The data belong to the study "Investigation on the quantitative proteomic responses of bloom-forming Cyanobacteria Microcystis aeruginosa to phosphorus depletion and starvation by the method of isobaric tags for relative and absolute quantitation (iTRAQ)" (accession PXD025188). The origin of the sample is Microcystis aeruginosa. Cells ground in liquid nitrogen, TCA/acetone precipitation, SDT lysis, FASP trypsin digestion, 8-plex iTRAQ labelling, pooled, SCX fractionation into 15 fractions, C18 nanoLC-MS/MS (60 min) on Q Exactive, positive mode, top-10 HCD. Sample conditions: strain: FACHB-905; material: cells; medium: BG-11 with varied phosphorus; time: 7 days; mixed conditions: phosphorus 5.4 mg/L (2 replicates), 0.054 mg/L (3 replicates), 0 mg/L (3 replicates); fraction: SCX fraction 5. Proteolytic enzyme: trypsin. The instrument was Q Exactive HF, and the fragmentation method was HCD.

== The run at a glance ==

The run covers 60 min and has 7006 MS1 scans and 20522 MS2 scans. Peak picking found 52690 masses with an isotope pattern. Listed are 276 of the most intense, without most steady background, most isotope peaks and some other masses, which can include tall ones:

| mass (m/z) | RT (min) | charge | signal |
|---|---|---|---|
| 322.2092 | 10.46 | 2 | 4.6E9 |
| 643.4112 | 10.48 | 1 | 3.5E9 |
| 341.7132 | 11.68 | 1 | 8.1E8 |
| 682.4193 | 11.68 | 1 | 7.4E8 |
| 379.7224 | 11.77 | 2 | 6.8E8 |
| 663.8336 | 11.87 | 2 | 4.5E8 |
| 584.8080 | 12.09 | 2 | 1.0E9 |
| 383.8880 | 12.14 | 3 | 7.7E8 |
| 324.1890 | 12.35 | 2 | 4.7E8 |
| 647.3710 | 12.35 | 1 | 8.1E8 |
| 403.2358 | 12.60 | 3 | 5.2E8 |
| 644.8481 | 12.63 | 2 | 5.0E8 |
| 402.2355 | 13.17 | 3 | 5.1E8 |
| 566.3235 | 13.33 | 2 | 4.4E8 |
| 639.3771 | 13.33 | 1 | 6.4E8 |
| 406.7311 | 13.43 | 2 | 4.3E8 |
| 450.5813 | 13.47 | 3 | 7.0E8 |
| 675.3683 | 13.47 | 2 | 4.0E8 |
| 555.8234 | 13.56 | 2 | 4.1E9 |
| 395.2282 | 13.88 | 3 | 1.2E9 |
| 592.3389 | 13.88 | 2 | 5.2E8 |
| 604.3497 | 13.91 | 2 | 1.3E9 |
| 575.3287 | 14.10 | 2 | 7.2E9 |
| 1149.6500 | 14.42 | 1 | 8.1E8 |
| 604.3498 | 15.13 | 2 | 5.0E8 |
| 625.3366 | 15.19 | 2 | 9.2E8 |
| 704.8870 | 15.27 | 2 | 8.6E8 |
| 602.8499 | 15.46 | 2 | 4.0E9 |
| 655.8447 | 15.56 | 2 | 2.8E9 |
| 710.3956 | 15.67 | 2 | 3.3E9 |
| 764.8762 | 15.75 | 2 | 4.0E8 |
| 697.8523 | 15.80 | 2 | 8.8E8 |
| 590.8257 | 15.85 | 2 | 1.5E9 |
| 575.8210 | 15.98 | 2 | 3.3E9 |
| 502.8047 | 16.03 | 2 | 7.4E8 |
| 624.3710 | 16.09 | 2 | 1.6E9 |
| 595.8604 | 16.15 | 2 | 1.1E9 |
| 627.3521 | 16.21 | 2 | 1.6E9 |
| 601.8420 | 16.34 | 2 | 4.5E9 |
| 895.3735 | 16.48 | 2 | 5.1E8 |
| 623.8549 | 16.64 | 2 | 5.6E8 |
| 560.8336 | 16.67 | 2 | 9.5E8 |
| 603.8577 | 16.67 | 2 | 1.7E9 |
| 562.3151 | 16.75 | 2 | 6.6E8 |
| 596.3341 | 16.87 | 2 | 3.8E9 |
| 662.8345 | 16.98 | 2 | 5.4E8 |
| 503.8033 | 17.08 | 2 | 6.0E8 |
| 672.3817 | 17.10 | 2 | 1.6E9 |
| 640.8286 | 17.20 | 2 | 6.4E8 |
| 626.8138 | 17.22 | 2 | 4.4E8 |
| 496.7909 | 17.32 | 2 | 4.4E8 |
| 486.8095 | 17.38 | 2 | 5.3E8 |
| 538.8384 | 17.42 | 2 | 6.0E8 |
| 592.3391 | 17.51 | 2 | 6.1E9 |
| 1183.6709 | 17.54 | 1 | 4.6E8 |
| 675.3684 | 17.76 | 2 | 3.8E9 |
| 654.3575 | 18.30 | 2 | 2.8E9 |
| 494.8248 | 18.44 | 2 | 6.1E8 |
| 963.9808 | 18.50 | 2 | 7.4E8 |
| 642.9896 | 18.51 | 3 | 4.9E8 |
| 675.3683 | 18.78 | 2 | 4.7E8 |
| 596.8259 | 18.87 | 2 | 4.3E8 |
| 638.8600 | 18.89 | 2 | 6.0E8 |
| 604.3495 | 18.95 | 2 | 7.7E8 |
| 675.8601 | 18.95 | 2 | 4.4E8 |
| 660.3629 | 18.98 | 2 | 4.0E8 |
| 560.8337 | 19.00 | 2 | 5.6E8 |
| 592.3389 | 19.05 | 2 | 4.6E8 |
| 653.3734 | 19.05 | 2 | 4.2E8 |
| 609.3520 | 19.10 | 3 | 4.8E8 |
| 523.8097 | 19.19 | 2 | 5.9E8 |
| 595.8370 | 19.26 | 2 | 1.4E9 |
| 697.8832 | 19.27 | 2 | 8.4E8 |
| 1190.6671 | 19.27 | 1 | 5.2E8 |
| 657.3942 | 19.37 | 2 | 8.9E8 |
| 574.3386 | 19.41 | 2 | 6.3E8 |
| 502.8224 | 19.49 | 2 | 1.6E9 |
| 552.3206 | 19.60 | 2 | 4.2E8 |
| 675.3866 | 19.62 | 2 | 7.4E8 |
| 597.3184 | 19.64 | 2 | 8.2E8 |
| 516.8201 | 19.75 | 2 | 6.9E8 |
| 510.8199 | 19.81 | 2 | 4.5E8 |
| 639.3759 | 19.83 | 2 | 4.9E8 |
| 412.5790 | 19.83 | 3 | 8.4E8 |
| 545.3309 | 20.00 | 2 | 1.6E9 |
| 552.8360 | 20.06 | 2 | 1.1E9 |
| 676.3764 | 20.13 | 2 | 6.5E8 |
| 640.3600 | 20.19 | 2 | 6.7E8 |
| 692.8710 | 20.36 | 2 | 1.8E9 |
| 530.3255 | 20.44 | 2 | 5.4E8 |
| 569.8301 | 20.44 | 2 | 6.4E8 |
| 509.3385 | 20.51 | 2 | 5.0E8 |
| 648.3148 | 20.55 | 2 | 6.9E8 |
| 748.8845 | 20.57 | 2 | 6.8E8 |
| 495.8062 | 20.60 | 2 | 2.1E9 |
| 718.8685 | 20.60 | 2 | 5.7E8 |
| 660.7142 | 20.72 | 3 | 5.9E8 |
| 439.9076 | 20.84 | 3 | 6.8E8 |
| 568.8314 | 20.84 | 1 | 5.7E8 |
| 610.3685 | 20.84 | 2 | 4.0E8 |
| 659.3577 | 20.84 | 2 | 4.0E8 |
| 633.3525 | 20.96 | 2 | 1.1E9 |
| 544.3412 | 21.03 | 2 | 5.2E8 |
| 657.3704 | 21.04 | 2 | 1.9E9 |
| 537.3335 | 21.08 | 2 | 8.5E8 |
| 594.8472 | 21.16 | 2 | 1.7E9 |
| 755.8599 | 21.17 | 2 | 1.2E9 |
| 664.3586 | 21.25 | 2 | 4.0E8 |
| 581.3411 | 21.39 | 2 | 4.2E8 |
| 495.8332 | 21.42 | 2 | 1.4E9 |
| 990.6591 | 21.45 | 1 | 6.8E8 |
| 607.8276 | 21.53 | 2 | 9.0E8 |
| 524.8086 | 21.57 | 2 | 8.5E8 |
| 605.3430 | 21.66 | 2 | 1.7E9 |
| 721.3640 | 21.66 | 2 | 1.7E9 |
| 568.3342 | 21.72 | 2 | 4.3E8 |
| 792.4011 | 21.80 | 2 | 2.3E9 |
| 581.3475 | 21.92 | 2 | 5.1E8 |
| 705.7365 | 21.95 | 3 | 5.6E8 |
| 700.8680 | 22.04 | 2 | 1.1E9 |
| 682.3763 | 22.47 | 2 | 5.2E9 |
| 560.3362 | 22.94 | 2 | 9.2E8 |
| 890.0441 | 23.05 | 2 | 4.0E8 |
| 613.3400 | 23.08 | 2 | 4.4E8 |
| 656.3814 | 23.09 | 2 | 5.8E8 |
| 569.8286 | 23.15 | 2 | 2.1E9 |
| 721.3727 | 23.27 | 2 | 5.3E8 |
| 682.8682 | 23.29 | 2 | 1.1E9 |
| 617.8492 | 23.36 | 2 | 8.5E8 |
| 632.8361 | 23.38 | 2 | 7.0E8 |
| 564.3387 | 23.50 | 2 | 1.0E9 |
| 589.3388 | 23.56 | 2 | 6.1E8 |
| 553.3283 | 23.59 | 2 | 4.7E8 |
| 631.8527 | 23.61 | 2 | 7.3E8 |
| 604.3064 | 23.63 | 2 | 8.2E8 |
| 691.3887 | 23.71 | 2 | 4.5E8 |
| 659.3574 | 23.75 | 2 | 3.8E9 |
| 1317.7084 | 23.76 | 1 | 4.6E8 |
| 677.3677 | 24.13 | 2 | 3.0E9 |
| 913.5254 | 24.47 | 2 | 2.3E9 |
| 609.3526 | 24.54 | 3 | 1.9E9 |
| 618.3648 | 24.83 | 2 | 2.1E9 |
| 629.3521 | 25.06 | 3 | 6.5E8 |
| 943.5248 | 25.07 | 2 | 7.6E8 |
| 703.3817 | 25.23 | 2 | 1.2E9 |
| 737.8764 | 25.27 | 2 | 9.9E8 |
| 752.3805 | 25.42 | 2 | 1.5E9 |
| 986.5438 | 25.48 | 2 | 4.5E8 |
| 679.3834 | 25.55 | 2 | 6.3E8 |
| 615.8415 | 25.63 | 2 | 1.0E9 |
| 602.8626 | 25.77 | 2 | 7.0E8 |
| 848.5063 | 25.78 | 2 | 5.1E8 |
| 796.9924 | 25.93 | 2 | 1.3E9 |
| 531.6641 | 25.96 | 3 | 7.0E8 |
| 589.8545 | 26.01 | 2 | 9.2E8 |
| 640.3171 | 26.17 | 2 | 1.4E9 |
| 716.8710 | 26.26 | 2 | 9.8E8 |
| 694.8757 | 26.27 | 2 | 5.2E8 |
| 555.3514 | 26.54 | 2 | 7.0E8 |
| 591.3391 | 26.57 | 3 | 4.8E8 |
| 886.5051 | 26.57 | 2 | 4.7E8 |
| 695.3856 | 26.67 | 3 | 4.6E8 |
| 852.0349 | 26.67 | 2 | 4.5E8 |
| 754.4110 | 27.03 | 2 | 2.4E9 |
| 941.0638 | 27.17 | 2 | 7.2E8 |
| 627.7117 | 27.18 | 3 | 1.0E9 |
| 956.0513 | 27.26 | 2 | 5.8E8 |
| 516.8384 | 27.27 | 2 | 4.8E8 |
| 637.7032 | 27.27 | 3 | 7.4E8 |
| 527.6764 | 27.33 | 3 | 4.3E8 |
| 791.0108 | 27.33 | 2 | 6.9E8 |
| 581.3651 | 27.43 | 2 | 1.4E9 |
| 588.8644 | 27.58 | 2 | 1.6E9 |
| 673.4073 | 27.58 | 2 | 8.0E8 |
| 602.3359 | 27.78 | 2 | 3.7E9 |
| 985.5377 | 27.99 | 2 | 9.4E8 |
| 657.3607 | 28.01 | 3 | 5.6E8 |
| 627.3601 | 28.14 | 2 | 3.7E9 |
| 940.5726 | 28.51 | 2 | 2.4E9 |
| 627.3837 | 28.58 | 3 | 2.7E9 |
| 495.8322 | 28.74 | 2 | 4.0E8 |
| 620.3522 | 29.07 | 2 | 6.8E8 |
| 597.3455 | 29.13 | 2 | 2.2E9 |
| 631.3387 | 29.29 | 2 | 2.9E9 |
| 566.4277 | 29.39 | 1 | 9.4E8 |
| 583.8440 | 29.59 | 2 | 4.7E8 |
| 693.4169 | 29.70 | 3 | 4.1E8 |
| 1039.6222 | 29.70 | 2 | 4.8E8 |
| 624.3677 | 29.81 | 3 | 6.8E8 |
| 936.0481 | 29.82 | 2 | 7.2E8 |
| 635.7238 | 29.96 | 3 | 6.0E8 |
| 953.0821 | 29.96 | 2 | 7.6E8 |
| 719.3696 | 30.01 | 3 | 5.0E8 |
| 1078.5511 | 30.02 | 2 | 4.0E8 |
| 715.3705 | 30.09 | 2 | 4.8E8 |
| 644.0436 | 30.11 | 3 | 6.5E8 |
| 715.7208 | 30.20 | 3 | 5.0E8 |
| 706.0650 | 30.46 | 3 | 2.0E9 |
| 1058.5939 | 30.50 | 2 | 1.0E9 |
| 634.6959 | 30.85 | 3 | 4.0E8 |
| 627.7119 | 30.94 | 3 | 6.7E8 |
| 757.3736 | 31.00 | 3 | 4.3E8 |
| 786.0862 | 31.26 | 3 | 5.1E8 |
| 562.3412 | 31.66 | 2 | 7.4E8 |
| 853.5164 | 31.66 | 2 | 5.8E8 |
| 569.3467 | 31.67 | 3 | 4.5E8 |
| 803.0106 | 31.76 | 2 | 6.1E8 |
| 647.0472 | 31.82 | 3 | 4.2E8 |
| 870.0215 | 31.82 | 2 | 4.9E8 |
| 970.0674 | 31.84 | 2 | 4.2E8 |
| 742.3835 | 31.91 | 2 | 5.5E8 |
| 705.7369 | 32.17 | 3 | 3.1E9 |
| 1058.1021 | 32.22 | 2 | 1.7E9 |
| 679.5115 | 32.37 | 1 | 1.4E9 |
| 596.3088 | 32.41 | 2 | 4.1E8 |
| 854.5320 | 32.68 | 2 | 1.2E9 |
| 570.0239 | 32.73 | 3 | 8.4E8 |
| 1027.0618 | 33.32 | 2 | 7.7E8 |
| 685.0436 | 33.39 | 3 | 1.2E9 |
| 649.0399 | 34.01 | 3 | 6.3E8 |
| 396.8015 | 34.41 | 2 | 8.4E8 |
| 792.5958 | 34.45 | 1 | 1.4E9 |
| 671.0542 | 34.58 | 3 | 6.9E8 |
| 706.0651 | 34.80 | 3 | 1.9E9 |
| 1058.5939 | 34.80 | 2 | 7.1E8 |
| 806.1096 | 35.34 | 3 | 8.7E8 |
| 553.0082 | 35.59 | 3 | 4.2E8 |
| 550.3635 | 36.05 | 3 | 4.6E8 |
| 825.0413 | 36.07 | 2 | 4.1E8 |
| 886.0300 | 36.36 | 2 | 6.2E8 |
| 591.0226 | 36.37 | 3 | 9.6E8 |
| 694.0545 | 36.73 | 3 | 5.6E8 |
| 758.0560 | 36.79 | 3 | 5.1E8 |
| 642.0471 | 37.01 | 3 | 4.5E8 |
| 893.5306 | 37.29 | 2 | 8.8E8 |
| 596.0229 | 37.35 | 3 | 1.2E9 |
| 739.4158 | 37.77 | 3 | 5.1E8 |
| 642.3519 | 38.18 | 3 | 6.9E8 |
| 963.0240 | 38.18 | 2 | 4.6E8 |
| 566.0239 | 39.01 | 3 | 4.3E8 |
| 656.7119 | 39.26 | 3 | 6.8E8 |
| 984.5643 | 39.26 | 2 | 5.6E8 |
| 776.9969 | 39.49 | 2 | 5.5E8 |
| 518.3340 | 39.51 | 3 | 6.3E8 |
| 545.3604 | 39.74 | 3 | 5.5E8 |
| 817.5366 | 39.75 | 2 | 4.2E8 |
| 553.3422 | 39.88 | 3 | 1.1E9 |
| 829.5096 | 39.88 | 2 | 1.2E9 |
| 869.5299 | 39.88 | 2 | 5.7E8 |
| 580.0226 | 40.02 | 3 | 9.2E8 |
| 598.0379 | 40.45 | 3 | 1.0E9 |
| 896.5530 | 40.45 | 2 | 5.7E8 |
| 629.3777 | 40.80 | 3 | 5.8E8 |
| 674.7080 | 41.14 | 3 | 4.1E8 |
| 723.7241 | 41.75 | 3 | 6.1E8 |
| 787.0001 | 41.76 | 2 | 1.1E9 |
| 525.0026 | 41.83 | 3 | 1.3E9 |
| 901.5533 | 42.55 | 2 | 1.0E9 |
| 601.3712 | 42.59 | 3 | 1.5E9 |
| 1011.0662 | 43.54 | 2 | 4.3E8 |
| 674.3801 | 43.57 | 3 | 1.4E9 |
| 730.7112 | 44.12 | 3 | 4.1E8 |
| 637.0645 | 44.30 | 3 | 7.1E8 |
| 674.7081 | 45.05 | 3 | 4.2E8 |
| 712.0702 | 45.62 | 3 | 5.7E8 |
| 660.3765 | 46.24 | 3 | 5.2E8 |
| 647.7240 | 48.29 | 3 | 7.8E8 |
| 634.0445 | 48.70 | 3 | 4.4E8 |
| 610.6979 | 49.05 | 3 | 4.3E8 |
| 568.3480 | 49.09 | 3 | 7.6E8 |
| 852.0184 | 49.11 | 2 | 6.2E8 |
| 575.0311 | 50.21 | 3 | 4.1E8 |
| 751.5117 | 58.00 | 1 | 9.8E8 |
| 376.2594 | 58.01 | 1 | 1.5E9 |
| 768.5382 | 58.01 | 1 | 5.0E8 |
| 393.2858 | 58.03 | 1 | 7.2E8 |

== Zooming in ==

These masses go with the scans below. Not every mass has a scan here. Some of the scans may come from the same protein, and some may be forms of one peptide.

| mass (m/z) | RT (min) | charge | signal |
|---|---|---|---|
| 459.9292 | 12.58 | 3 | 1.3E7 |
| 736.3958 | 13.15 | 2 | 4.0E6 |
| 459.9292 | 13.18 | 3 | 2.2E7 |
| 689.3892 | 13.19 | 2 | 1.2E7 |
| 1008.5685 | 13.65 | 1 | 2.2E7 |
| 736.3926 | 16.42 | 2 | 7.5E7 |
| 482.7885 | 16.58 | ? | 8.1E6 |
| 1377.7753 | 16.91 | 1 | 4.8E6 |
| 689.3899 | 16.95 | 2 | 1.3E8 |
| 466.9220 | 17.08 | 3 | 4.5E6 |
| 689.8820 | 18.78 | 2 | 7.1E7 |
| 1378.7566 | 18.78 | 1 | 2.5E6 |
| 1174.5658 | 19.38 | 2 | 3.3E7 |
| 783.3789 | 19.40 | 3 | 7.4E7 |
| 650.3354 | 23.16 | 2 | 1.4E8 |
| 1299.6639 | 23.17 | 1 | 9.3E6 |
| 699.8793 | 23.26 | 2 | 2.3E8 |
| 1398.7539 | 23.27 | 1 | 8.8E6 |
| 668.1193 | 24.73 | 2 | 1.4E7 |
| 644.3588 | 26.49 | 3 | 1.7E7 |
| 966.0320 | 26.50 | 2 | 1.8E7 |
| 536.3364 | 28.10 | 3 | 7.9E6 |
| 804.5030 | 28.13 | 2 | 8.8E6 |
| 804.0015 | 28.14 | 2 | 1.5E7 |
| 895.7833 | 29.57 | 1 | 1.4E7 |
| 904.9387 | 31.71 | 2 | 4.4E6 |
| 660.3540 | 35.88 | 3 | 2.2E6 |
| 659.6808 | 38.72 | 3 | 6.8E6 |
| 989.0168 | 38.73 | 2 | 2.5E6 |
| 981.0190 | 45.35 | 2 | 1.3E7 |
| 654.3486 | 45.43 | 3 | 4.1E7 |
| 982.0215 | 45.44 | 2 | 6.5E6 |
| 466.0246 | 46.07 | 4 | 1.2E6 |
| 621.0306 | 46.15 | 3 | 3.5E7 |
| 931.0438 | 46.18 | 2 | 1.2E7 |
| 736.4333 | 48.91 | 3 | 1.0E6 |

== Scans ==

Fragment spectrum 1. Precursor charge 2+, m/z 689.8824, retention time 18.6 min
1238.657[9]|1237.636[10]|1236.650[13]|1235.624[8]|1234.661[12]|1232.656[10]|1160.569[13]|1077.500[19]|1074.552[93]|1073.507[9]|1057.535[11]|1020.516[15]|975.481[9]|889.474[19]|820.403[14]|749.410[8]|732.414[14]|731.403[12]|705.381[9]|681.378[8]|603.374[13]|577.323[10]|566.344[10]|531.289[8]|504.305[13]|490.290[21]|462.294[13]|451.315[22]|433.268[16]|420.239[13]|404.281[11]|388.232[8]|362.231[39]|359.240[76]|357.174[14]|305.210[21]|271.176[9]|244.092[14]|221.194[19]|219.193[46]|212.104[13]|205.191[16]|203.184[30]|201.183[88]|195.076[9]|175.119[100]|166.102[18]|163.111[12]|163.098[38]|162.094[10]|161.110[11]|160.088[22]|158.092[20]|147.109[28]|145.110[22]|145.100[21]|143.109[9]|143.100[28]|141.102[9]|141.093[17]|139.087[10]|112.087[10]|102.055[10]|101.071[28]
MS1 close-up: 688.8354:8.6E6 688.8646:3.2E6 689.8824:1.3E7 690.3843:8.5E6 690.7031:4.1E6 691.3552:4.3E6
Peak labels:
mz,ion
175.119,y1
359.240,y3
362.231,b1
101.071,imm(Q)
305.210,cleaved tag
490.290,b2
158.092,y1-NH3
889.474,y9
1020.516,b8
357.174,int GN[+0.9840]AL
244.092,int GN[+0.9840]A
462.294,a2
731.403,y7
112.087,imm(R-NH3)
271.176,y2-NH3
531.289,y5
749.410,b5
Putative peptide: [+304.2054]-GQGTTVGN[+0.9840]ALR
Confidence: firm, 99%
From: DNA-directed RNA polymerase subunit alpha (rpoA, B0JY38)

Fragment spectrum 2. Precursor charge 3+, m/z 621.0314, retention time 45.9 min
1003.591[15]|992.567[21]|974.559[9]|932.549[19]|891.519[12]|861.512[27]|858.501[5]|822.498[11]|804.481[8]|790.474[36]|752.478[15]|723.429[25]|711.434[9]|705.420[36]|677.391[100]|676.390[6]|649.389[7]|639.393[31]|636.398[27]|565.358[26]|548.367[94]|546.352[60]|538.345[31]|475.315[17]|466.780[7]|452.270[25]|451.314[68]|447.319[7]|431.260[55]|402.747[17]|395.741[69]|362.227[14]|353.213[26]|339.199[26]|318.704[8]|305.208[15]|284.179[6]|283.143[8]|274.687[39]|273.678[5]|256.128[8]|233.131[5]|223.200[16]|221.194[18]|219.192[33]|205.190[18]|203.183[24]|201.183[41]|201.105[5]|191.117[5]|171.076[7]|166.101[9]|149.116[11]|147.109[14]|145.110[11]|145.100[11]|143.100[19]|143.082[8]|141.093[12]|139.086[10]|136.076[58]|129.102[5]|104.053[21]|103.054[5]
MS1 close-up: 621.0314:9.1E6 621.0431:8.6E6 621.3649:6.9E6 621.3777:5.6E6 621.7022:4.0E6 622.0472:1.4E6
Peak labels:
mz,ion
677.391,b4
548.367,y2
451.314,y1
546.352,b3
136.076,imm(Y)
274.687,y2++
790.474,b5
861.512,b6
104.053,imm(M)
932.549,b7
475.315,b2
305.208,cleaved tag
1003.591,b8
362.227,b1
711.434,y3
143.082,int AA
447.319,a2
858.501,y4
Putative peptide: [+304.2054]-GIAMIAAAFYPK[+304.2054]
Confidence: firm, 99%
From: Phosphoenolpyruvate synthase (MAE_02620, B0JM67)

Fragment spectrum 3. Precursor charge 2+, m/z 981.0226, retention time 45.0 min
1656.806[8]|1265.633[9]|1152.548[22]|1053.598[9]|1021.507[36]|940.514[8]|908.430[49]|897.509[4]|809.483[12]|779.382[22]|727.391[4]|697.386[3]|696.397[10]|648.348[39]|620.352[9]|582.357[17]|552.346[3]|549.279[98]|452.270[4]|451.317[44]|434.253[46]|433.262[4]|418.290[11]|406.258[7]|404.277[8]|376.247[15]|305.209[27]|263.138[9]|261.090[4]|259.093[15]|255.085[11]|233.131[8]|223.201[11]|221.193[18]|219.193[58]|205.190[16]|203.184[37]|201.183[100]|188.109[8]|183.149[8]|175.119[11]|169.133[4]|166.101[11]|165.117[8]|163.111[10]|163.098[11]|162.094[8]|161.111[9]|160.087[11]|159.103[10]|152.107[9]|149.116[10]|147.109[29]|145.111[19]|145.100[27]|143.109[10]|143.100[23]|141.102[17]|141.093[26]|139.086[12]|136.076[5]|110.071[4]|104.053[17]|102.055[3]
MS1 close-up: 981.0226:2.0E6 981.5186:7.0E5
Peak labels:
mz,ion
549.279,b2
908.430,b5
434.253,b1
451.317,y1
648.348,b3
1021.507,b6
305.209,cleaved tag
1152.548,b7
779.382,b4
582.357,y2
104.053,imm(M)
809.483,y4
696.397,y3
620.352,a3
1053.598,y6
1265.633,b8
940.514,y5
406.258,a1
102.055,imm(E)
Putative peptide: [+304.2054]-EDVMELMLNMK[+304.2054]
Confidence: firm, 99%
From: DNA-directed RNA polymerase subunit alpha (rpoA, B0JY38)

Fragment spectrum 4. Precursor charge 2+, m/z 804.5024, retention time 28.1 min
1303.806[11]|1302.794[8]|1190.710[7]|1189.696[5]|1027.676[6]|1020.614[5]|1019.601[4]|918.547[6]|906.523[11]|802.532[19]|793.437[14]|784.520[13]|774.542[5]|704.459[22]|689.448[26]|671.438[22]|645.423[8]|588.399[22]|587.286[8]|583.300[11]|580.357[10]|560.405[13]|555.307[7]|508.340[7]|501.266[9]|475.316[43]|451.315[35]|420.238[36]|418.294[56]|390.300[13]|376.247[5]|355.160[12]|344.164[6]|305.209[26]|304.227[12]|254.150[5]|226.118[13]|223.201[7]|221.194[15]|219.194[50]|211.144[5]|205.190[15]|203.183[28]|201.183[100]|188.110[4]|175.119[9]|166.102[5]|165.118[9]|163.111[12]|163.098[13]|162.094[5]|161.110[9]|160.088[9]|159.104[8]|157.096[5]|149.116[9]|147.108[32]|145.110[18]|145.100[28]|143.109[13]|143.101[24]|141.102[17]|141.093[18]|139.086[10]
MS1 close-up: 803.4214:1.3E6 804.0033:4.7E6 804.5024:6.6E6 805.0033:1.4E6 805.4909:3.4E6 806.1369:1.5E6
Peak labels:
mz,ion
418.294,b1
475.316,b2
451.315,y1
689.448,b4
305.209,cleaved tag
671.438,b4-H2O
588.399,b3
802.532,b5
560.405,a3
784.520,b5-H2O
390.300,a1
355.160,int PQE
580.357,y2
1190.710,y8 13C
918.547,y5
1189.696,y8
1019.601,y6
Putative peptide: [+304.2054]-LGITLPQEK[+304.2054] selected as M+1
Confidence: firm, 99%
From: DNA-directed RNA polymerase subunit alpha (rpoA, B0JY38)

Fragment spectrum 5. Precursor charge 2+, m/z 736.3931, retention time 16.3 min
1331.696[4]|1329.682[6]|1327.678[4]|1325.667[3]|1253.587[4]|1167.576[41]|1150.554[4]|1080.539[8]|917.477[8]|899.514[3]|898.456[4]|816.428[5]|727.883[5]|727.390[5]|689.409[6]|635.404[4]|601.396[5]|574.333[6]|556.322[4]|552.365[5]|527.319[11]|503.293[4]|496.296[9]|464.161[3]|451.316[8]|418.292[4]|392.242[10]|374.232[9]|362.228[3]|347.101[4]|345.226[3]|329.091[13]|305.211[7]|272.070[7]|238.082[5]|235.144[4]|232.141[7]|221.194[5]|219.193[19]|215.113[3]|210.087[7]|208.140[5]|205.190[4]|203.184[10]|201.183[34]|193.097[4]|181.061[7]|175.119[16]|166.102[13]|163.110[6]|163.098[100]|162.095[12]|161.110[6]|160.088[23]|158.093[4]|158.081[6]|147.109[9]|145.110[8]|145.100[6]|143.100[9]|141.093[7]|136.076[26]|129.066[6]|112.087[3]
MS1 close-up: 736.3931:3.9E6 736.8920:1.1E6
Peak labels:
mz,ion
136.076,imm(Y)
175.119,y1
527.319,a2
392.242,b1
1080.539,y9
917.477,y8
232.141,y2
305.211,cleaved tag
574.333,y5
816.428,y7
727.883,p-NH3++
727.390,p-H2O++
158.093,y1-NH3
898.456,b5
556.322,y5-H2O
112.087,imm(R-NH3)
345.226,y3
215.113,y2-NH3
Putative peptide: [+304.2054]-SYTNQTQIGR
Confidence: firm, 99%
From: DNA-directed RNA polymerase subunit alpha (rpoA, B0JY38)

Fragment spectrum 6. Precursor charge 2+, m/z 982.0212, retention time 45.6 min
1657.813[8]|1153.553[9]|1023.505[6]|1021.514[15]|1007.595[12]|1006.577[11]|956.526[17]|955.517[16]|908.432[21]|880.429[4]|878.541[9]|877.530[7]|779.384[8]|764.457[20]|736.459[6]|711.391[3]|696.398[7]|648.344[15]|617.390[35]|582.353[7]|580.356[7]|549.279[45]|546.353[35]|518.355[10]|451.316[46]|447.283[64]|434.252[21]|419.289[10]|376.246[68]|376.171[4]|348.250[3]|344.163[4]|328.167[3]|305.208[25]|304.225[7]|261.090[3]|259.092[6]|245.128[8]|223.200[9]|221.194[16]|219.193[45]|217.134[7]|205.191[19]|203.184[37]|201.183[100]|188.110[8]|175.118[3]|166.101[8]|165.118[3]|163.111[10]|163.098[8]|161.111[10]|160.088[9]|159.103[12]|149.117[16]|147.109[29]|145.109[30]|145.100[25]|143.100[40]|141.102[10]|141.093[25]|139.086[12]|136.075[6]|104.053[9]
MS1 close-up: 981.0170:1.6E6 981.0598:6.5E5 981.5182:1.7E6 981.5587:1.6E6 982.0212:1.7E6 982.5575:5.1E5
Peak labels:
mz,ion
451.316,y1
549.279,b2
305.208,cleaved tag
908.432,b5
434.252,b1
648.344,b3
1021.514,b6
104.053,imm(M)
779.384,b4
582.353,y2
696.398,y3
880.429,a5
Putative peptide: [+304.2054]-EDVMELMLNMK[+304.2054] selected as M+2
Confidence: firm, 99%
From: DNA-directed RNA polymerase subunit alpha (rpoA, B0JY38)

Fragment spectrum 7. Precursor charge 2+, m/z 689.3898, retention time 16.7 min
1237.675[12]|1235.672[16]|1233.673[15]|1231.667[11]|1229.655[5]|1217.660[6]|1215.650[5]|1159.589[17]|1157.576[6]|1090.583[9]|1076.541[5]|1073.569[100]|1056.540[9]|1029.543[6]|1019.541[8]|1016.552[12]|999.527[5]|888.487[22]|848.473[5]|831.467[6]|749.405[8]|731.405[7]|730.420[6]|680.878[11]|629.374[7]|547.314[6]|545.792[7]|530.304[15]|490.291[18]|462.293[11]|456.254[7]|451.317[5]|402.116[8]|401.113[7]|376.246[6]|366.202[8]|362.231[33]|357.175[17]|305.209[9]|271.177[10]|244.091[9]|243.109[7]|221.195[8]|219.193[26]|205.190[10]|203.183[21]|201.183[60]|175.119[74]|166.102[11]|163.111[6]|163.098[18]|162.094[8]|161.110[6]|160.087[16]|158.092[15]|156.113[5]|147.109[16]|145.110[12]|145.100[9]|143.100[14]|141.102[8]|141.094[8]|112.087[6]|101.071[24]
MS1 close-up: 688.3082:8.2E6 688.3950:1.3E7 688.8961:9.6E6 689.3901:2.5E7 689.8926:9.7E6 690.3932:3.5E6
Compared with scan 1, this peptide measures about 0.99 Da lighter. The peaks in common include scan 1's b1, b2, b5 and y1. Moved by the same mass: scan 1's b8 to 1019.541, y5 to 530.304, y7 to 730.420, y9 to 888.487.
Peak labels:
mz,ion
175.119,y1
362.231,b1
101.071,imm(Q)
888.487,y9
490.291,b2
158.092,y1-NH3
530.304,y5
1016.552,y10
462.293,a2
680.878,p-NH3++
271.177,y2-NH3
1090.583,b9
1019.541,b8
749.405,b5
629.374,y6
243.109,int GNA
456.254,y4-NH3
731.405,b5-H2O
730.420,y7
831.467,y8
112.087,imm(R-NH3)
547.314,b3
848.473,b6
999.527,y10-NH3
Putative peptide: [+304.2054]-GQGTTVGNALR
Confidence: firm, 99%
From: DNA-directed RNA polymerase subunit alpha (rpoA, B0JY38)

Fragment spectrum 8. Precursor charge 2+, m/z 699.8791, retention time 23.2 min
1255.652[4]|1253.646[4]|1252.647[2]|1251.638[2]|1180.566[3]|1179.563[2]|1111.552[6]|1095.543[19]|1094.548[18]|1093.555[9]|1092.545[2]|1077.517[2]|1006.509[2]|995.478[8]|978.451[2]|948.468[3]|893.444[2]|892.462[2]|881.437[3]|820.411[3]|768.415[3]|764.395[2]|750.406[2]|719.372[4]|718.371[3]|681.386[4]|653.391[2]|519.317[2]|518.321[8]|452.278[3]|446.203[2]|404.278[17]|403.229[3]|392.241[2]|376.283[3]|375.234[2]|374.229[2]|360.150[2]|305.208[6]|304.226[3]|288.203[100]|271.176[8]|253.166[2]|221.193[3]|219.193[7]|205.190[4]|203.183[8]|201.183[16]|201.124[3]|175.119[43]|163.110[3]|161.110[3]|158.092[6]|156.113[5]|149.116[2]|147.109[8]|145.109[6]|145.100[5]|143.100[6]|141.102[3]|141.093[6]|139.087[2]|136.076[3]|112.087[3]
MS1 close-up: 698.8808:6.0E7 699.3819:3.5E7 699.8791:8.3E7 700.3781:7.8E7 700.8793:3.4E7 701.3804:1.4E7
Peak labels:
mz,ion
288.203,y2
175.119,y1
404.278,b1
995.478,y8
271.176,y2-NH3
518.321,b2
158.092,y1-NH3
1111.552,b7
681.386,b3
768.415,b4
376.283,a1
403.229,y3
718.371,y6
881.437,y7
112.087,imm(R-NH3)
136.076,imm(Y)
978.451,y8-NH3
653.391,a3
750.406,b4-H2O
Putative peptide: [+304.2054]-VNYSVEDIR
Confidence: firm, 99%
From: DNA-directed RNA polymerase subunit alpha (rpoA, B0JY38)

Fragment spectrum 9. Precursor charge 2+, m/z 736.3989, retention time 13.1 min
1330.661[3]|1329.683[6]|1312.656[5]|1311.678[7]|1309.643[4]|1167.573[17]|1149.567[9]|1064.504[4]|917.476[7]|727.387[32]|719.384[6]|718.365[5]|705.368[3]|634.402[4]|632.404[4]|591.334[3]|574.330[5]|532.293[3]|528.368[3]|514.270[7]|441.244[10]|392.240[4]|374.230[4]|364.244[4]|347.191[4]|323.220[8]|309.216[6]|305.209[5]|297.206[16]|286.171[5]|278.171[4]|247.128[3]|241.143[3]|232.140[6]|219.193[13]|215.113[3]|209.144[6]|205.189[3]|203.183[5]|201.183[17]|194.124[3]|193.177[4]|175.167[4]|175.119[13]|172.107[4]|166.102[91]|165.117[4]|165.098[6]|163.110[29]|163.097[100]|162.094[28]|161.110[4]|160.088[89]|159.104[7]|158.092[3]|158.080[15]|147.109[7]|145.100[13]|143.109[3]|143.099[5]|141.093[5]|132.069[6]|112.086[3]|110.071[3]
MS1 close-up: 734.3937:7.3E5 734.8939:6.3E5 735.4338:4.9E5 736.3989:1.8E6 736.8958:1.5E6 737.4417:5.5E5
The same precursor as scan 5, but 3 min earlier. Shared peaks include scan 5's b1, y1, y2, y5 and y8.
Peak labels:
mz,ion
727.387,p-H2O++
175.119,y1
917.476,y8
232.140,y2
574.330,y5
392.240,b1
364.244,a1
112.086,imm(R-NH3)
215.113,y2-NH3
158.092,y1-NH3
Putative peptide: [+304.2054]-SYTNQTQIGR
Confidence: good, 90%
From: DNA-directed RNA polymerase subunit alpha (rpoA, B0JY38)

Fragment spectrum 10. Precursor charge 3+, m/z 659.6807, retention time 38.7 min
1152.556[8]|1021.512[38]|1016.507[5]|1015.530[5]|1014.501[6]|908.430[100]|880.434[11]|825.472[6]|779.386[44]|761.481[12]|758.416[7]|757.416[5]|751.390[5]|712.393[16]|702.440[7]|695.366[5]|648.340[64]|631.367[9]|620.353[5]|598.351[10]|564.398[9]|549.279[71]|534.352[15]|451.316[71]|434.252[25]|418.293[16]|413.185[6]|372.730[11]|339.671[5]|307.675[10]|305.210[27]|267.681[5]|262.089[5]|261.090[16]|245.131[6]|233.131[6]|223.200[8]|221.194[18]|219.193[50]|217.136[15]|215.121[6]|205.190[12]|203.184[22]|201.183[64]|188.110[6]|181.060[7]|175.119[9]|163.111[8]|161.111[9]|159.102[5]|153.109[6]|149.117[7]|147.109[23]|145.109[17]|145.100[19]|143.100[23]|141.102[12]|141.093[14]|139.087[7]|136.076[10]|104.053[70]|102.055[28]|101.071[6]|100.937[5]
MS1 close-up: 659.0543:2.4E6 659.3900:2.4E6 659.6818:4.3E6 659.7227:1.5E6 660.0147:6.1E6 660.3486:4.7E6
Compared with scan 3, the neutral mass is about 15.99 Da heavier. The peaks in common include that scan's b1, b2, b4, b5, b6, b7 and y1. Moved by the same mass: scan 3's y2 to 598.351, y3 to 712.393, y4 to 825.472.
Peak labels:
mz,ion
908.430,b5
549.279,b2
451.316,y1
104.053,imm(M)
779.386,b4
1021.512,b6
102.055,imm(E)
305.210,cleaved tag
434.252,b1
712.393,y3
261.090,int ME
534.352,y2-CH4SO
217.136,int LM-CO
761.481,y4-CH4SO
880.434,a5
598.351,y2
1152.556,b7
825.472,y4
245.131,int LM
695.366,y3-NH3
620.353,a3
751.390,a4
Putative peptide: [+304.2054]-EDVMELMLNM[+15.9949]K[+304.2054]
Confidence: firm, 99%
From: DNA-directed RNA polymerase subunit alpha (rpoA, B0JY38)

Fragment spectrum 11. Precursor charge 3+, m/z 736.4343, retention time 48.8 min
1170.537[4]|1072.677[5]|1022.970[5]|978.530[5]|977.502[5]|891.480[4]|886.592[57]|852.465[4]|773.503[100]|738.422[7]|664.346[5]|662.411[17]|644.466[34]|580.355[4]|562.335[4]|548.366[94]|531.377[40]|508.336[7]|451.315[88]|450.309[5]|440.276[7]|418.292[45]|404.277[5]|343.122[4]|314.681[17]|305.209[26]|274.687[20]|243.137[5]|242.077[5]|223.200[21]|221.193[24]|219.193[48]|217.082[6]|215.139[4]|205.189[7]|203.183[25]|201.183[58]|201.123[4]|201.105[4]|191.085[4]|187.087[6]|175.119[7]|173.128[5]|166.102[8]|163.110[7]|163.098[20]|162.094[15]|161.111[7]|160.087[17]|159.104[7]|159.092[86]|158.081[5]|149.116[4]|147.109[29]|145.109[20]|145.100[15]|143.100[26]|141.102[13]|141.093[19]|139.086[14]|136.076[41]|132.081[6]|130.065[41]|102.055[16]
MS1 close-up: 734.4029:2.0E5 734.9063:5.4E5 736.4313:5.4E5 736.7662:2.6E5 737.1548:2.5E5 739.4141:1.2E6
Peak labels:
mz,ion
773.503,b4
548.366,y2
451.315,y1
159.092,imm(W)
886.592,b5
418.292,b1
531.377,b2
644.466,b3
305.209,cleaved tag
274.687,y2++
662.411,y3
102.055,imm(E)
217.082,int TN[+0.9840]
173.128,int SI-CO
1072.677,b6
201.123,int SI
Putative peptide: [+304.2054]-LLLEIWTN[+0.9840]GSINPK[+304.2054]
Confidence: good, 85%
Next best: [+304.2054]-LLLEIWTNGSINPK[+304.2054] selected as M+1 (speculative, 5%)
Either deamidation, or the instrument picked a heavier isotope.
From: DNA-directed RNA polymerase subunit alpha (rpoA, B0JY38)

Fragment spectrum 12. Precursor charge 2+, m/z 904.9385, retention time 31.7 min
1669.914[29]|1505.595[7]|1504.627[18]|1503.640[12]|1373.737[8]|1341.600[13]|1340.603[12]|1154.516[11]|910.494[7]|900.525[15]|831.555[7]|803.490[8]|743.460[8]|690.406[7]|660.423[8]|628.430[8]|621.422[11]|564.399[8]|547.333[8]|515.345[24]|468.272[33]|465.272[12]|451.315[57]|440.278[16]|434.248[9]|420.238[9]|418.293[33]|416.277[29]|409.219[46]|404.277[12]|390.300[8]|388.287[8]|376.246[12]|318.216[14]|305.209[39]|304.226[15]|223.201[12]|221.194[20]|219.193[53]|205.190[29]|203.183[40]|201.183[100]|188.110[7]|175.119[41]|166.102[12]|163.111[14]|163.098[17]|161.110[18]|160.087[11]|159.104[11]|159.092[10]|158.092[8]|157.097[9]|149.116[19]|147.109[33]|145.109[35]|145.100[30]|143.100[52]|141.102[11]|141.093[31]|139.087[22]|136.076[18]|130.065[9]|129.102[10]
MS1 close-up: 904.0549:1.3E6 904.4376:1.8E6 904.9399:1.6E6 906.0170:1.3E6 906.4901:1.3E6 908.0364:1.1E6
Peak labels:
mz,ion
409.219,y3
175.119,y1
468.272,b1
136.076,imm(Y)
440.278,a1
1341.600,y11 13C
1340.603,y11
1154.516,y10
159.092,imm(W)
158.092,y1-NH3
Putative peptide: [+304.2054]-YWGQGTWTDYAR selected as M+1
Confidence: fair, 65%
From: Glycosyl hydrolase family 57 (MAE_57810, B0JI41), if the peptide is right

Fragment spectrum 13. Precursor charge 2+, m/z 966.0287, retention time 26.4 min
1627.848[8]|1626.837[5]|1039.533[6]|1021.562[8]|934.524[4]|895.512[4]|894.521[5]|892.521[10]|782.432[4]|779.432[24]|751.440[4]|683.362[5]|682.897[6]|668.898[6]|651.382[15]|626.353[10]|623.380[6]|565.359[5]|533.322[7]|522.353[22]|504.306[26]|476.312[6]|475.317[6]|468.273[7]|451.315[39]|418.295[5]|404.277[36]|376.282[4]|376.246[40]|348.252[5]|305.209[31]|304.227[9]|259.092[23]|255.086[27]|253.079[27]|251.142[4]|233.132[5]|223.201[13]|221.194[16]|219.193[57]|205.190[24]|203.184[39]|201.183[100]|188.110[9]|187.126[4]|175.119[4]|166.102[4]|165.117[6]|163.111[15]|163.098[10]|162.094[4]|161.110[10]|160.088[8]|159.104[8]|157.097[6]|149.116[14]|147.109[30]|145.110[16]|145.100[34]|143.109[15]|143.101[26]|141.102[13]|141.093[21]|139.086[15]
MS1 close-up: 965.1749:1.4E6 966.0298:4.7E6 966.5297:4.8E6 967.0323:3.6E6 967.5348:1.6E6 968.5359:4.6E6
Peak labels:
mz,ion
376.246,b1
451.315,y1
305.209,cleaved tag
504.306,b2
779.432,b4
522.353,y2
651.382,b3
892.521,b5
1021.562,b6
623.380,a3
1039.533,y6
476.312,a2
348.252,a1
751.440,a4
Putative peptide: [+304.2054]-AQFQIEC[+57.0215]VEAK[+304.2054]
Confidence: firm, 99%
From: DNA-directed RNA polymerase subunit alpha (rpoA, B0JY38)

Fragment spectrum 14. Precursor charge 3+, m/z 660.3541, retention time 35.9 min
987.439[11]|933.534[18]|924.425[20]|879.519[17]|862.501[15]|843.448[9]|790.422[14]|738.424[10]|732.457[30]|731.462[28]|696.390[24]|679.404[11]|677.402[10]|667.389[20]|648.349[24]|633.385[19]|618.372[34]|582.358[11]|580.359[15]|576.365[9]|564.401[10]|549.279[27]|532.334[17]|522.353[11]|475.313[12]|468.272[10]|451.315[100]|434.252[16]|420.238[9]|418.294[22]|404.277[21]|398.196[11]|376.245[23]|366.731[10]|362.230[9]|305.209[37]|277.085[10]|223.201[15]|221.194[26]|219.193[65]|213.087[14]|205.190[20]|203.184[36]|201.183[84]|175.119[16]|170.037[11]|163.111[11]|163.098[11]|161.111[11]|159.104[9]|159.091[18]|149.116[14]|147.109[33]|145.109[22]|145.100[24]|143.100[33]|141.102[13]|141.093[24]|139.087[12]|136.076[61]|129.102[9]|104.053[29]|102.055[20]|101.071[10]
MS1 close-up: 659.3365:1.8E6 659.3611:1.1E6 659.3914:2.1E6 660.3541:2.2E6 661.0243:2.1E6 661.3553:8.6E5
Peak labels:
mz,ion
451.315,y1
305.209,cleaved tag
104.053,imm(M)
549.279,b2
648.349,b3
696.390,y3
102.055,imm(E)
924.425,b5
434.252,b1
582.358,y2
Putative peptide: [+304.2054]-EDVM[+15.9949]ELMLNMK[+304.2054] selected as M+2
Confidence: firm, 99%
From: DNA-directed RNA polymerase subunit alpha (rpoA, B0JY38)

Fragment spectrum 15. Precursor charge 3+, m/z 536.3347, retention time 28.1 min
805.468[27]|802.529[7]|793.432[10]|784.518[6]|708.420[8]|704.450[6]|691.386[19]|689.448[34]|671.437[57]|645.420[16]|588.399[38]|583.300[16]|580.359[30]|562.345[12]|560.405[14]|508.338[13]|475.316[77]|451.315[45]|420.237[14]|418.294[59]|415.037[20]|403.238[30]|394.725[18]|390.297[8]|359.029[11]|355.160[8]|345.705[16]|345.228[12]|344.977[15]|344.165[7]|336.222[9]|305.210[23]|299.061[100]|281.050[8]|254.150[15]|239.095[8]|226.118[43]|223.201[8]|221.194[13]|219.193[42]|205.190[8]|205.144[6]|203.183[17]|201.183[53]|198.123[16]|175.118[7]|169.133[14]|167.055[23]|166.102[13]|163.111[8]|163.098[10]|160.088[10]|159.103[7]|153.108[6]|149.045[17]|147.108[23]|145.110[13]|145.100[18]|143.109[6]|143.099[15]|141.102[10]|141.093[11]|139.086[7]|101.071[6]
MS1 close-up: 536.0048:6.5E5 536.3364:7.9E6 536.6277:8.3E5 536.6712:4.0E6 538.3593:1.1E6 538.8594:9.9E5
Peak labels:
mz,ion
475.316,b2
418.294,b1
671.437,b4-H2O
451.315,y1
226.118,int PQ
588.399,b3
689.448,b4
580.359,y2
403.238,y4++
805.468,y4
305.210,cleaved tag
691.386,y3-NH3
394.725,y4-NH3++
198.123,int PQ-CO
345.705,y3-H2O++
560.405,a3
562.345,y2-H2O
390.297,a1
708.420,y3
355.160,int PQE
802.529,b5
784.518,b5-H2O
101.071,imm(Q)
Putative peptide: [+304.2054]-LGITLPQEK[+304.2054]
Confidence: firm, 99%
From: DNA-directed RNA polymerase subunit alpha (rpoA, B0JY38)

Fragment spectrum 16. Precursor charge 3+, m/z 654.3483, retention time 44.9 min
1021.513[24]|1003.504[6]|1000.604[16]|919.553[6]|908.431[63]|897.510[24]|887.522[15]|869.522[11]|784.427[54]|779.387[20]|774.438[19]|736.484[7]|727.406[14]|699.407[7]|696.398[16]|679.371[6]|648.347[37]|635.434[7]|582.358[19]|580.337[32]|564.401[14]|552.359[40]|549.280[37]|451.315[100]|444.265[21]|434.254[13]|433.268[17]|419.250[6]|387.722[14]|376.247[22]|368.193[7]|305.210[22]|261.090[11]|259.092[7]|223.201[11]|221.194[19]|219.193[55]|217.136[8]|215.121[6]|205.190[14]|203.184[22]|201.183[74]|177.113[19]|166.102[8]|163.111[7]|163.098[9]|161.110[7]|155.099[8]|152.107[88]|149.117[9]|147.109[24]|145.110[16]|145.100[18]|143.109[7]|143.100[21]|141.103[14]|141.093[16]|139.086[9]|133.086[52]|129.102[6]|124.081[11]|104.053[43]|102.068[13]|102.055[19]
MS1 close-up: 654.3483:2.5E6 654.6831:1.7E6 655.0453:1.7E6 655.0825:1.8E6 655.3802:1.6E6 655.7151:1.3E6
Same neutral mass as scan 3, at another charge and at about the same time. Recurring here: scan 3's b2, b3, b4, b5, b6, y1, y2 and y3.
Peak labels:
mz,ion
451.315,y1
908.431,b5
104.053,imm(M)
549.280,b2
648.347,b3
1021.513,b6
305.210,cleaved tag
779.387,b4
582.358,y2
102.055,imm(E)
696.398,y3
434.254,b1
1003.504,b6-H2O
679.371,y3-NH3
Putative peptide: [+304.2054]-EDVMELMLNMK[+304.2054]
Confidence: firm, 99%
From: DNA-directed RNA polymerase subunit alpha (rpoA, B0JY38)

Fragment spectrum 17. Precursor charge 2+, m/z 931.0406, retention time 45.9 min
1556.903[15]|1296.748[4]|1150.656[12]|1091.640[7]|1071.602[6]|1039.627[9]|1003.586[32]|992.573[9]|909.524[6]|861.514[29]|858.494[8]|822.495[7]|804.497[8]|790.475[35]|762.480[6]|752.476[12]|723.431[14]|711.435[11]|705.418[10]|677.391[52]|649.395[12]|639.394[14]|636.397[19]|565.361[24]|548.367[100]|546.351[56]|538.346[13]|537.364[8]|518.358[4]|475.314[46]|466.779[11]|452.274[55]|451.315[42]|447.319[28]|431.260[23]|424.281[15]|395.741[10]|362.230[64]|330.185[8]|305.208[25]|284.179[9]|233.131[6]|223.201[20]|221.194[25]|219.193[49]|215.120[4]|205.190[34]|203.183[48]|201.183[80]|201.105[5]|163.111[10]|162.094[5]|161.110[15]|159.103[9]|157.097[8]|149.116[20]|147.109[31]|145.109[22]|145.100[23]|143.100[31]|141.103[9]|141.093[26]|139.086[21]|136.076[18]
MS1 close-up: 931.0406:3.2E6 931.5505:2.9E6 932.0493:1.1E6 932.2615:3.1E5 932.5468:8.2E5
The same neutral mass as scan 2, at another charge and at about the same time. Recurring here: scan 2's b4, b5, b6, b8, y1, y2, y3 and y4.
Peak labels:
mz,ion
548.367,y2
362.230,b1
546.351,b3
677.391,b4
475.314,b2
451.315,y1
790.475,b5
1003.586,b8
861.514,b6
447.319,a2
305.208,cleaved tag
136.076,imm(Y)
1150.656,b9
649.395,a4
711.435,y3
858.494,y4
762.480,a5
1071.602,y7
518.358,a3
Putative peptide: [+304.2054]-GIAMIAAAFYPK[+304.2054]
Confidence: firm, 99%
From: Phosphoenolpyruvate synthase (MAE_02620, B0JM67)

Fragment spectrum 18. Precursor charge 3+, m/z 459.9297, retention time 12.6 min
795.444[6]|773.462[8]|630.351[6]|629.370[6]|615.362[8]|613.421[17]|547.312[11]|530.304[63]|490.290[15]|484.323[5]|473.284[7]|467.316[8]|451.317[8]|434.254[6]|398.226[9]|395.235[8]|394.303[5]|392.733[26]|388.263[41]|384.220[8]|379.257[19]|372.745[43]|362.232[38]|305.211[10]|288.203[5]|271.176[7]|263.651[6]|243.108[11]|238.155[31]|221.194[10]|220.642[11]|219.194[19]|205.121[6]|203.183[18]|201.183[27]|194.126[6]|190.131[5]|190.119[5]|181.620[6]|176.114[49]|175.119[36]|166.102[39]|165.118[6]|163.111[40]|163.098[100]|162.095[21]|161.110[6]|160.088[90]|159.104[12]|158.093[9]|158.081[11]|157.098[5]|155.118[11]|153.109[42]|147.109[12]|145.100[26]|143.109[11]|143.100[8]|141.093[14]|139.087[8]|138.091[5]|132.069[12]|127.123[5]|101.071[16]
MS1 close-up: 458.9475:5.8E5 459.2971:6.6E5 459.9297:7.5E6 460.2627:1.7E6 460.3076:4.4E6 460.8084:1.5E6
Same neutral mass as scan 7, in a different charge state, but 4 min earlier. The peaks in common include that scan's b1, b2, b3, y1, y5 and y6.
Peak labels:
mz,ion
530.304,y5
362.232,b1
175.119,y1
101.071,imm(Q)
490.290,b2
547.312,b3
305.211,cleaved tag
158.093,y1-NH3
473.284,y4
271.176,y2-NH3
630.351,b4-H2O
629.370,y6
288.203,y2
Putative peptide: [+304.2054]-GQGTTVGNALR
Confidence: firm, 99%
From: DNA-directed RNA polymerase subunit alpha (rpoA, B0JY38)

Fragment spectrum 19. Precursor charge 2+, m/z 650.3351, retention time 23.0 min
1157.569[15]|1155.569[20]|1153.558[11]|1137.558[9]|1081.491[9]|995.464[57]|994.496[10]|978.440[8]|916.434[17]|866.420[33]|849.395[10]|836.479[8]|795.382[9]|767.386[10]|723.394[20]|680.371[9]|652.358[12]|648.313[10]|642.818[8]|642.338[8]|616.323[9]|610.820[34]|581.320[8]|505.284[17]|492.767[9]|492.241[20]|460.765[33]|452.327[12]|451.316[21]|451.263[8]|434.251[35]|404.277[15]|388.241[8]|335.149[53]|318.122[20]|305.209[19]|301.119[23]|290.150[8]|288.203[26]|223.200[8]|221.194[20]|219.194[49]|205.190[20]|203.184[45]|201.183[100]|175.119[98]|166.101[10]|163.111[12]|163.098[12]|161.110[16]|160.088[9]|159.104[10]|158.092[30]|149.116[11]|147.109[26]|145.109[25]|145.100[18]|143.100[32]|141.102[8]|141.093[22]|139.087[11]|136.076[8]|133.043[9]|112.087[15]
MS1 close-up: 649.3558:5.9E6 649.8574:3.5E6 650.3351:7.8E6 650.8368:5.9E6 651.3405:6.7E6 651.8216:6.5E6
Peak labels:
mz,ion
175.119,y1
335.149,y2
434.251,b1
866.420,y7
158.092,y1-NH3
318.122,y2-NH3
723.394,b4
305.209,cleaved tag
505.284,b2
112.087,imm(R-NH3)
652.358,b3
849.395,y7-NH3
648.313,y5
133.043,imm(C(cam))
795.382,y6
836.479,b5
290.150,int AFA
Putative peptide: [+304.2054]-EAFALEC[+57.0215]R
Confidence: firm, 99%
From: Phosphoenolpyruvate synthase (MAE_02620, B0JM67)

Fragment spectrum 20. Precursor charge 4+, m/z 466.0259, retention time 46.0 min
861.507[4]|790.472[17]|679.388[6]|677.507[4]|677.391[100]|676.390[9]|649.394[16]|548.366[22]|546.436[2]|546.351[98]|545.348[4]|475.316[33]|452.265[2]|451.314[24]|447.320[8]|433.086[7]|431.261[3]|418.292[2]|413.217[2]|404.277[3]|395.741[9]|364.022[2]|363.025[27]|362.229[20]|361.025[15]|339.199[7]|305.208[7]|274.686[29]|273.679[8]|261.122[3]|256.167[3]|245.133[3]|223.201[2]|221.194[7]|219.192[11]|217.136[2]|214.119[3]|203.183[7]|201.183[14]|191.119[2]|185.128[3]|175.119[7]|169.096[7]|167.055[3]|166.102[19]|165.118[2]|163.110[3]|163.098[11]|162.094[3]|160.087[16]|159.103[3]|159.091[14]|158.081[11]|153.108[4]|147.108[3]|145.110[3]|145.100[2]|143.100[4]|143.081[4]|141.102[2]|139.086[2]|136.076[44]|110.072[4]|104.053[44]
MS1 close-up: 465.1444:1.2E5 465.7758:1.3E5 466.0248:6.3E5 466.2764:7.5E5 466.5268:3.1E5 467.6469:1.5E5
The same neutral mass as scan 2, in a different charge state and at about the same time. Recurring here: scan 2's b2, b3, b4, b5, b6, y1, y2 and y2++.
Peak labels:
mz,ion
677.391,b4
546.351,b3
104.053,imm(M)
136.076,imm(Y)
475.316,b2
274.686,y2++
451.314,y1
548.366,y2
362.229,b1
790.472,b5
649.394,a4
447.320,a2
305.208,cleaved tag
861.507,b6
143.081,int AA
214.119,int AAA
261.122,int YP
185.128,int IA
Putative peptide: [+304.2054]-GIAMIAAAFYPK[+304.2054]
Confidence: firm, 99%
From: Phosphoenolpyruvate synthase (MAE_02620, B0JM67)

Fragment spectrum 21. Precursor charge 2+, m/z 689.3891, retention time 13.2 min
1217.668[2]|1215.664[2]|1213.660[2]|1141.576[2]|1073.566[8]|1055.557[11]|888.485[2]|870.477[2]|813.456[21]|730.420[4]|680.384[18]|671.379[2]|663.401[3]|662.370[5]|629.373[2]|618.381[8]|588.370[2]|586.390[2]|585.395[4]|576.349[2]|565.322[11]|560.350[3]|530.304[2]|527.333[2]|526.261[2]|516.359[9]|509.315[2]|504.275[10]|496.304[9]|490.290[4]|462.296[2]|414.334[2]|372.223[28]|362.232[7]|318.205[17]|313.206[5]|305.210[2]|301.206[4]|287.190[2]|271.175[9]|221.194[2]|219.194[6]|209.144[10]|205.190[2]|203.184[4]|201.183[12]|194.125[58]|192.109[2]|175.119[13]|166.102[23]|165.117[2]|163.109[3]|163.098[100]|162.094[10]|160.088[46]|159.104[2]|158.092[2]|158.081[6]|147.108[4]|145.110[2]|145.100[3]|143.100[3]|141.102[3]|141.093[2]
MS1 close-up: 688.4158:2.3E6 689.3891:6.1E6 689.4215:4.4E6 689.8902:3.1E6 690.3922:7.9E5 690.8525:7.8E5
Same precursor as scan 7, but 4 min earlier. Shared peaks include scan 7's b1, b2, y1, y5, y6, y7 and y9.
Peak labels:
mz,ion
813.456,y8-H2O
680.384,p-H2O++
175.119,y1
271.175,y2-NH3
362.232,b1
490.290,b2
730.420,y7
530.304,y5
158.092,y1-NH3
870.477,y9-H2O
888.485,y9
462.296,a2
629.373,y6
Putative peptide: [+304.2054]-GQGTTVGNALR
Confidence: firm, 99%
From: DNA-directed RNA polymerase subunit alpha (rpoA, B0JY38)

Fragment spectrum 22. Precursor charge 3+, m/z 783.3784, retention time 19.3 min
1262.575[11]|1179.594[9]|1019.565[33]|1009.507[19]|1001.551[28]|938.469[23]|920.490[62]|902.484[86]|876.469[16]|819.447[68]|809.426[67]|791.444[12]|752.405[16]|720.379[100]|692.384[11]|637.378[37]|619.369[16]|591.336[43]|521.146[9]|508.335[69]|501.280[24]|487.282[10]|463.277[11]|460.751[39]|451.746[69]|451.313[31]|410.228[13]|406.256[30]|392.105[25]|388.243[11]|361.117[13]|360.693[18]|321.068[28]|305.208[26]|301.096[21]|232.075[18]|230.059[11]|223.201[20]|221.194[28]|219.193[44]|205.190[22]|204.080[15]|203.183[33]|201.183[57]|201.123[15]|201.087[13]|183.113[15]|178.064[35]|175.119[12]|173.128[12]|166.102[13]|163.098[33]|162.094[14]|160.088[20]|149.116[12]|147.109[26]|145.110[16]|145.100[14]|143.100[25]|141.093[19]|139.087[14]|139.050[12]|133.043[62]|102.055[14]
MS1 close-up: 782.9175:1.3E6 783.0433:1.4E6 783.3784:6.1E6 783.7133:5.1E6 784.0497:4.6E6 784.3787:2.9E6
Peak labels:
mz,ion
720.379,b4
902.484,b6-H2O
508.335,y2
819.447,b5
809.426,y5
133.043,imm(C(cam))
920.490,b6
591.336,b3
637.378,y3
1019.565,b7
451.313,y1
406.256,b1
1001.551,b7-H2O
321.068,int C[+57.0215]C[+57.0215]
305.208,cleaved tag
392.105,int C[+57.0215]C[+57.0215]A
938.469,y6
1009.507,y7
232.075,int C[+57.0215]A
752.405,y4
619.369,y3-H2O
201.123,int VT
204.080,int C[+57.0215]A-CO
183.113,int VT-H2O
102.055,imm(E)
361.117,int C[+57.0215]AE
201.087,int AE
173.128,int VT-CO
463.277,b2
692.384,a4
1179.594,b8
521.146,int C[+57.0215]C[+57.0215]AE
Putative peptide: [+304.2054]-TGQEVTVC[+57.0215]C[+57.0215]AEGDEGK[+304.2054]
Confidence: firm, 99%
From: Phosphoenolpyruvate synthase (MAE_02620, B0JM67)

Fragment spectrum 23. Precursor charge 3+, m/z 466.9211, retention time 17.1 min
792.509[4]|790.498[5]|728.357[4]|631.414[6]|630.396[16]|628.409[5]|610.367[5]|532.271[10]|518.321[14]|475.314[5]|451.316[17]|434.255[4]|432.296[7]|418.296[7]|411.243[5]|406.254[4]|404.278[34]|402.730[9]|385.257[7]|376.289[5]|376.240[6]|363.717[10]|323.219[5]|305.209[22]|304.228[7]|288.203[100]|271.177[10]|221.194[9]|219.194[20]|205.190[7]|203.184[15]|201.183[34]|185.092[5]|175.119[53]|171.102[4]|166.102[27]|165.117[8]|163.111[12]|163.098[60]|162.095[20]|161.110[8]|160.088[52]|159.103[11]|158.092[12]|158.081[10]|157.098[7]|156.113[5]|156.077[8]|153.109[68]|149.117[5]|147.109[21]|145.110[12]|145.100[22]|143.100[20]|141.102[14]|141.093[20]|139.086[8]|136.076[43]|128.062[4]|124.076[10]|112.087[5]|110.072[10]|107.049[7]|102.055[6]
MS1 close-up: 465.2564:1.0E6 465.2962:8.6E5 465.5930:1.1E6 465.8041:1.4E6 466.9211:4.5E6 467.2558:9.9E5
Same neutral mass as scan 8, at another charge, but 6 min earlier. Shared peaks include that scan's b1, b2, y1 and y2.
Peak labels:
mz,ion
288.203,y2
175.119,y1
136.076,imm(Y)
404.278,b1
518.321,b2
158.092,y1-NH3
271.177,y2-NH3
532.271,y4
102.055,imm(E)
376.289,a1
112.087,imm(R-NH3)
Putative peptide: [+304.2054]-VNYSVEDIR
Confidence: firm, 98%
From: DNA-directed RNA polymerase subunit alpha (rpoA, B0JY38)

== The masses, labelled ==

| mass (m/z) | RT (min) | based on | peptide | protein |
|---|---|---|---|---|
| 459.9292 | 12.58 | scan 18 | [+304.2054]-GQGTTVGNALR | rpoA |
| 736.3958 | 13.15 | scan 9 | [+304.2054]-SYTNQTQIGR | rpoA |
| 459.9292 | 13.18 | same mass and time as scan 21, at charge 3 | [+304.2054]-GQGTTVGNALR | rpoA |
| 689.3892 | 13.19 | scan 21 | [+304.2054]-GQGTTVGNALR | rpoA |
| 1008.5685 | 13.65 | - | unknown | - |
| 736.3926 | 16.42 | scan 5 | [+304.2054]-SYTNQTQIGR | rpoA |
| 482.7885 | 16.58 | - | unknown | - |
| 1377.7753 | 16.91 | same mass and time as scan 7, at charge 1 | [+304.2054]-GQGTTVGNALR | rpoA |
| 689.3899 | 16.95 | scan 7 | [+304.2054]-GQGTTVGNALR | rpoA |
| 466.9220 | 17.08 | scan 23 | [+304.2054]-VNYSVEDIR | rpoA |
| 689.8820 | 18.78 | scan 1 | [+304.2054]-GQGTTVGN[+0.9840]ALR | rpoA |
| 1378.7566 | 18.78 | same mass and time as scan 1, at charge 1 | [+304.2054]-GQGTTVGN[+0.9840]ALR | rpoA |
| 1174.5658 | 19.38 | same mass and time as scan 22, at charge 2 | [+304.2054]-TGQEVTVC[+57.0215]C[+57.0215]AEGDEGK[+304.2054] | Phosphoenolpyruvate synthase (B0JM67) |
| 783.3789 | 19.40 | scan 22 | [+304.2054]-TGQEVTVC[+57.0215]C[+57.0215]AEGDEGK[+304.2054] | Phosphoenolpyruvate synthase (B0JM67) |
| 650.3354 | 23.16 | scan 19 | [+304.2054]-EAFALEC[+57.0215]R | Phosphoenolpyruvate synthase (B0JM67) |
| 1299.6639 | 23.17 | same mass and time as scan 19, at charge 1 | [+304.2054]-EAFALEC[+57.0215]R | Phosphoenolpyruvate synthase (B0JM67) |
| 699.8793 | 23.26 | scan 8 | [+304.2054]-VNYSVEDIR | rpoA |
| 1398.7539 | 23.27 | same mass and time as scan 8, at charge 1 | [+304.2054]-VNYSVEDIR | rpoA |
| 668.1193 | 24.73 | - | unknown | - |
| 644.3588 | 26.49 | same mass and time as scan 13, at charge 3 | [+304.2054]-AQFQIEC[+57.0215]VEAK[+304.2054] | rpoA |
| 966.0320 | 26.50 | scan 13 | [+304.2054]-AQFQIEC[+57.0215]VEAK[+304.2054] | rpoA |
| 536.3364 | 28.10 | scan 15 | [+304.2054]-LGITLPQEK[+304.2054] | rpoA |
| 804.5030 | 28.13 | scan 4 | [+304.2054]-LGITLPQEK[+304.2054] selected as M+1 | rpoA |
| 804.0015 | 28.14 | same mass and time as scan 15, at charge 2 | [+304.2054]-LGITLPQEK[+304.2054] | rpoA |
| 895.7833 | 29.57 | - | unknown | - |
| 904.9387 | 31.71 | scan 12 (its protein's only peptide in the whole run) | [+304.2054]-YWGQGTWTDYAR selected as M+1 (uncertain) | Glycosyl hydrolase family 57 (B0JI41), if the peptide is right (rests on one peptide) |
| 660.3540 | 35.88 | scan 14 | [+304.2054]-EDVM[+15.9949]ELMLNMK[+304.2054] selected as M+2 | rpoA |
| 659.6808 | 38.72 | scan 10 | [+304.2054]-EDVMELMLNM[+15.9949]K[+304.2054] | rpoA |
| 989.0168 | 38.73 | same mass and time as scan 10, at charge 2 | [+304.2054]-EDVMELMLNM[+15.9949]K[+304.2054] | rpoA |
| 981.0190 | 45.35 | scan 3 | [+304.2054]-EDVMELMLNMK[+304.2054] | rpoA |
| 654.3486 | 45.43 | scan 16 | [+304.2054]-EDVMELMLNMK[+304.2054] | rpoA |
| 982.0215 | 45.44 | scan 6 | [+304.2054]-EDVMELMLNMK[+304.2054] selected as M+2 | rpoA |
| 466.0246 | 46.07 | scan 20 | [+304.2054]-GIAMIAAAFYPK[+304.2054] | Phosphoenolpyruvate synthase (B0JM67) |
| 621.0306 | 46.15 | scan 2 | [+304.2054]-GIAMIAAAFYPK[+304.2054] | Phosphoenolpyruvate synthase (B0JM67) |
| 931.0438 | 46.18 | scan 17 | [+304.2054]-GIAMIAAAFYPK[+304.2054] | Phosphoenolpyruvate synthase (B0JM67) |
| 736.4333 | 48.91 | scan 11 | [+304.2054]-LLLEIWTN[+0.9840]GSINPK[+304.2054] | rpoA |

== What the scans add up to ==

- Scans 1, 3, 4, 5, 6, 7, 8, 9, 10, 11, 13, 14, 15, 16, 18, 21 and 23: 7 peptides of DNA-directed RNA polymerase subunit alpha (rpoA, B0JY38). These scans cover residues 2-12, 31-41, 73-83, 89-98, 176-184, 194-207 and 303-311 of its 313 residues.
- Scans 2, 17, 19, 20 and 22: 3 peptides of Phosphoenolpyruvate synthase (MAE_02620, B0JM67). These scans cover residues 464-479, 581-592 and 639-646 of its 813 residues.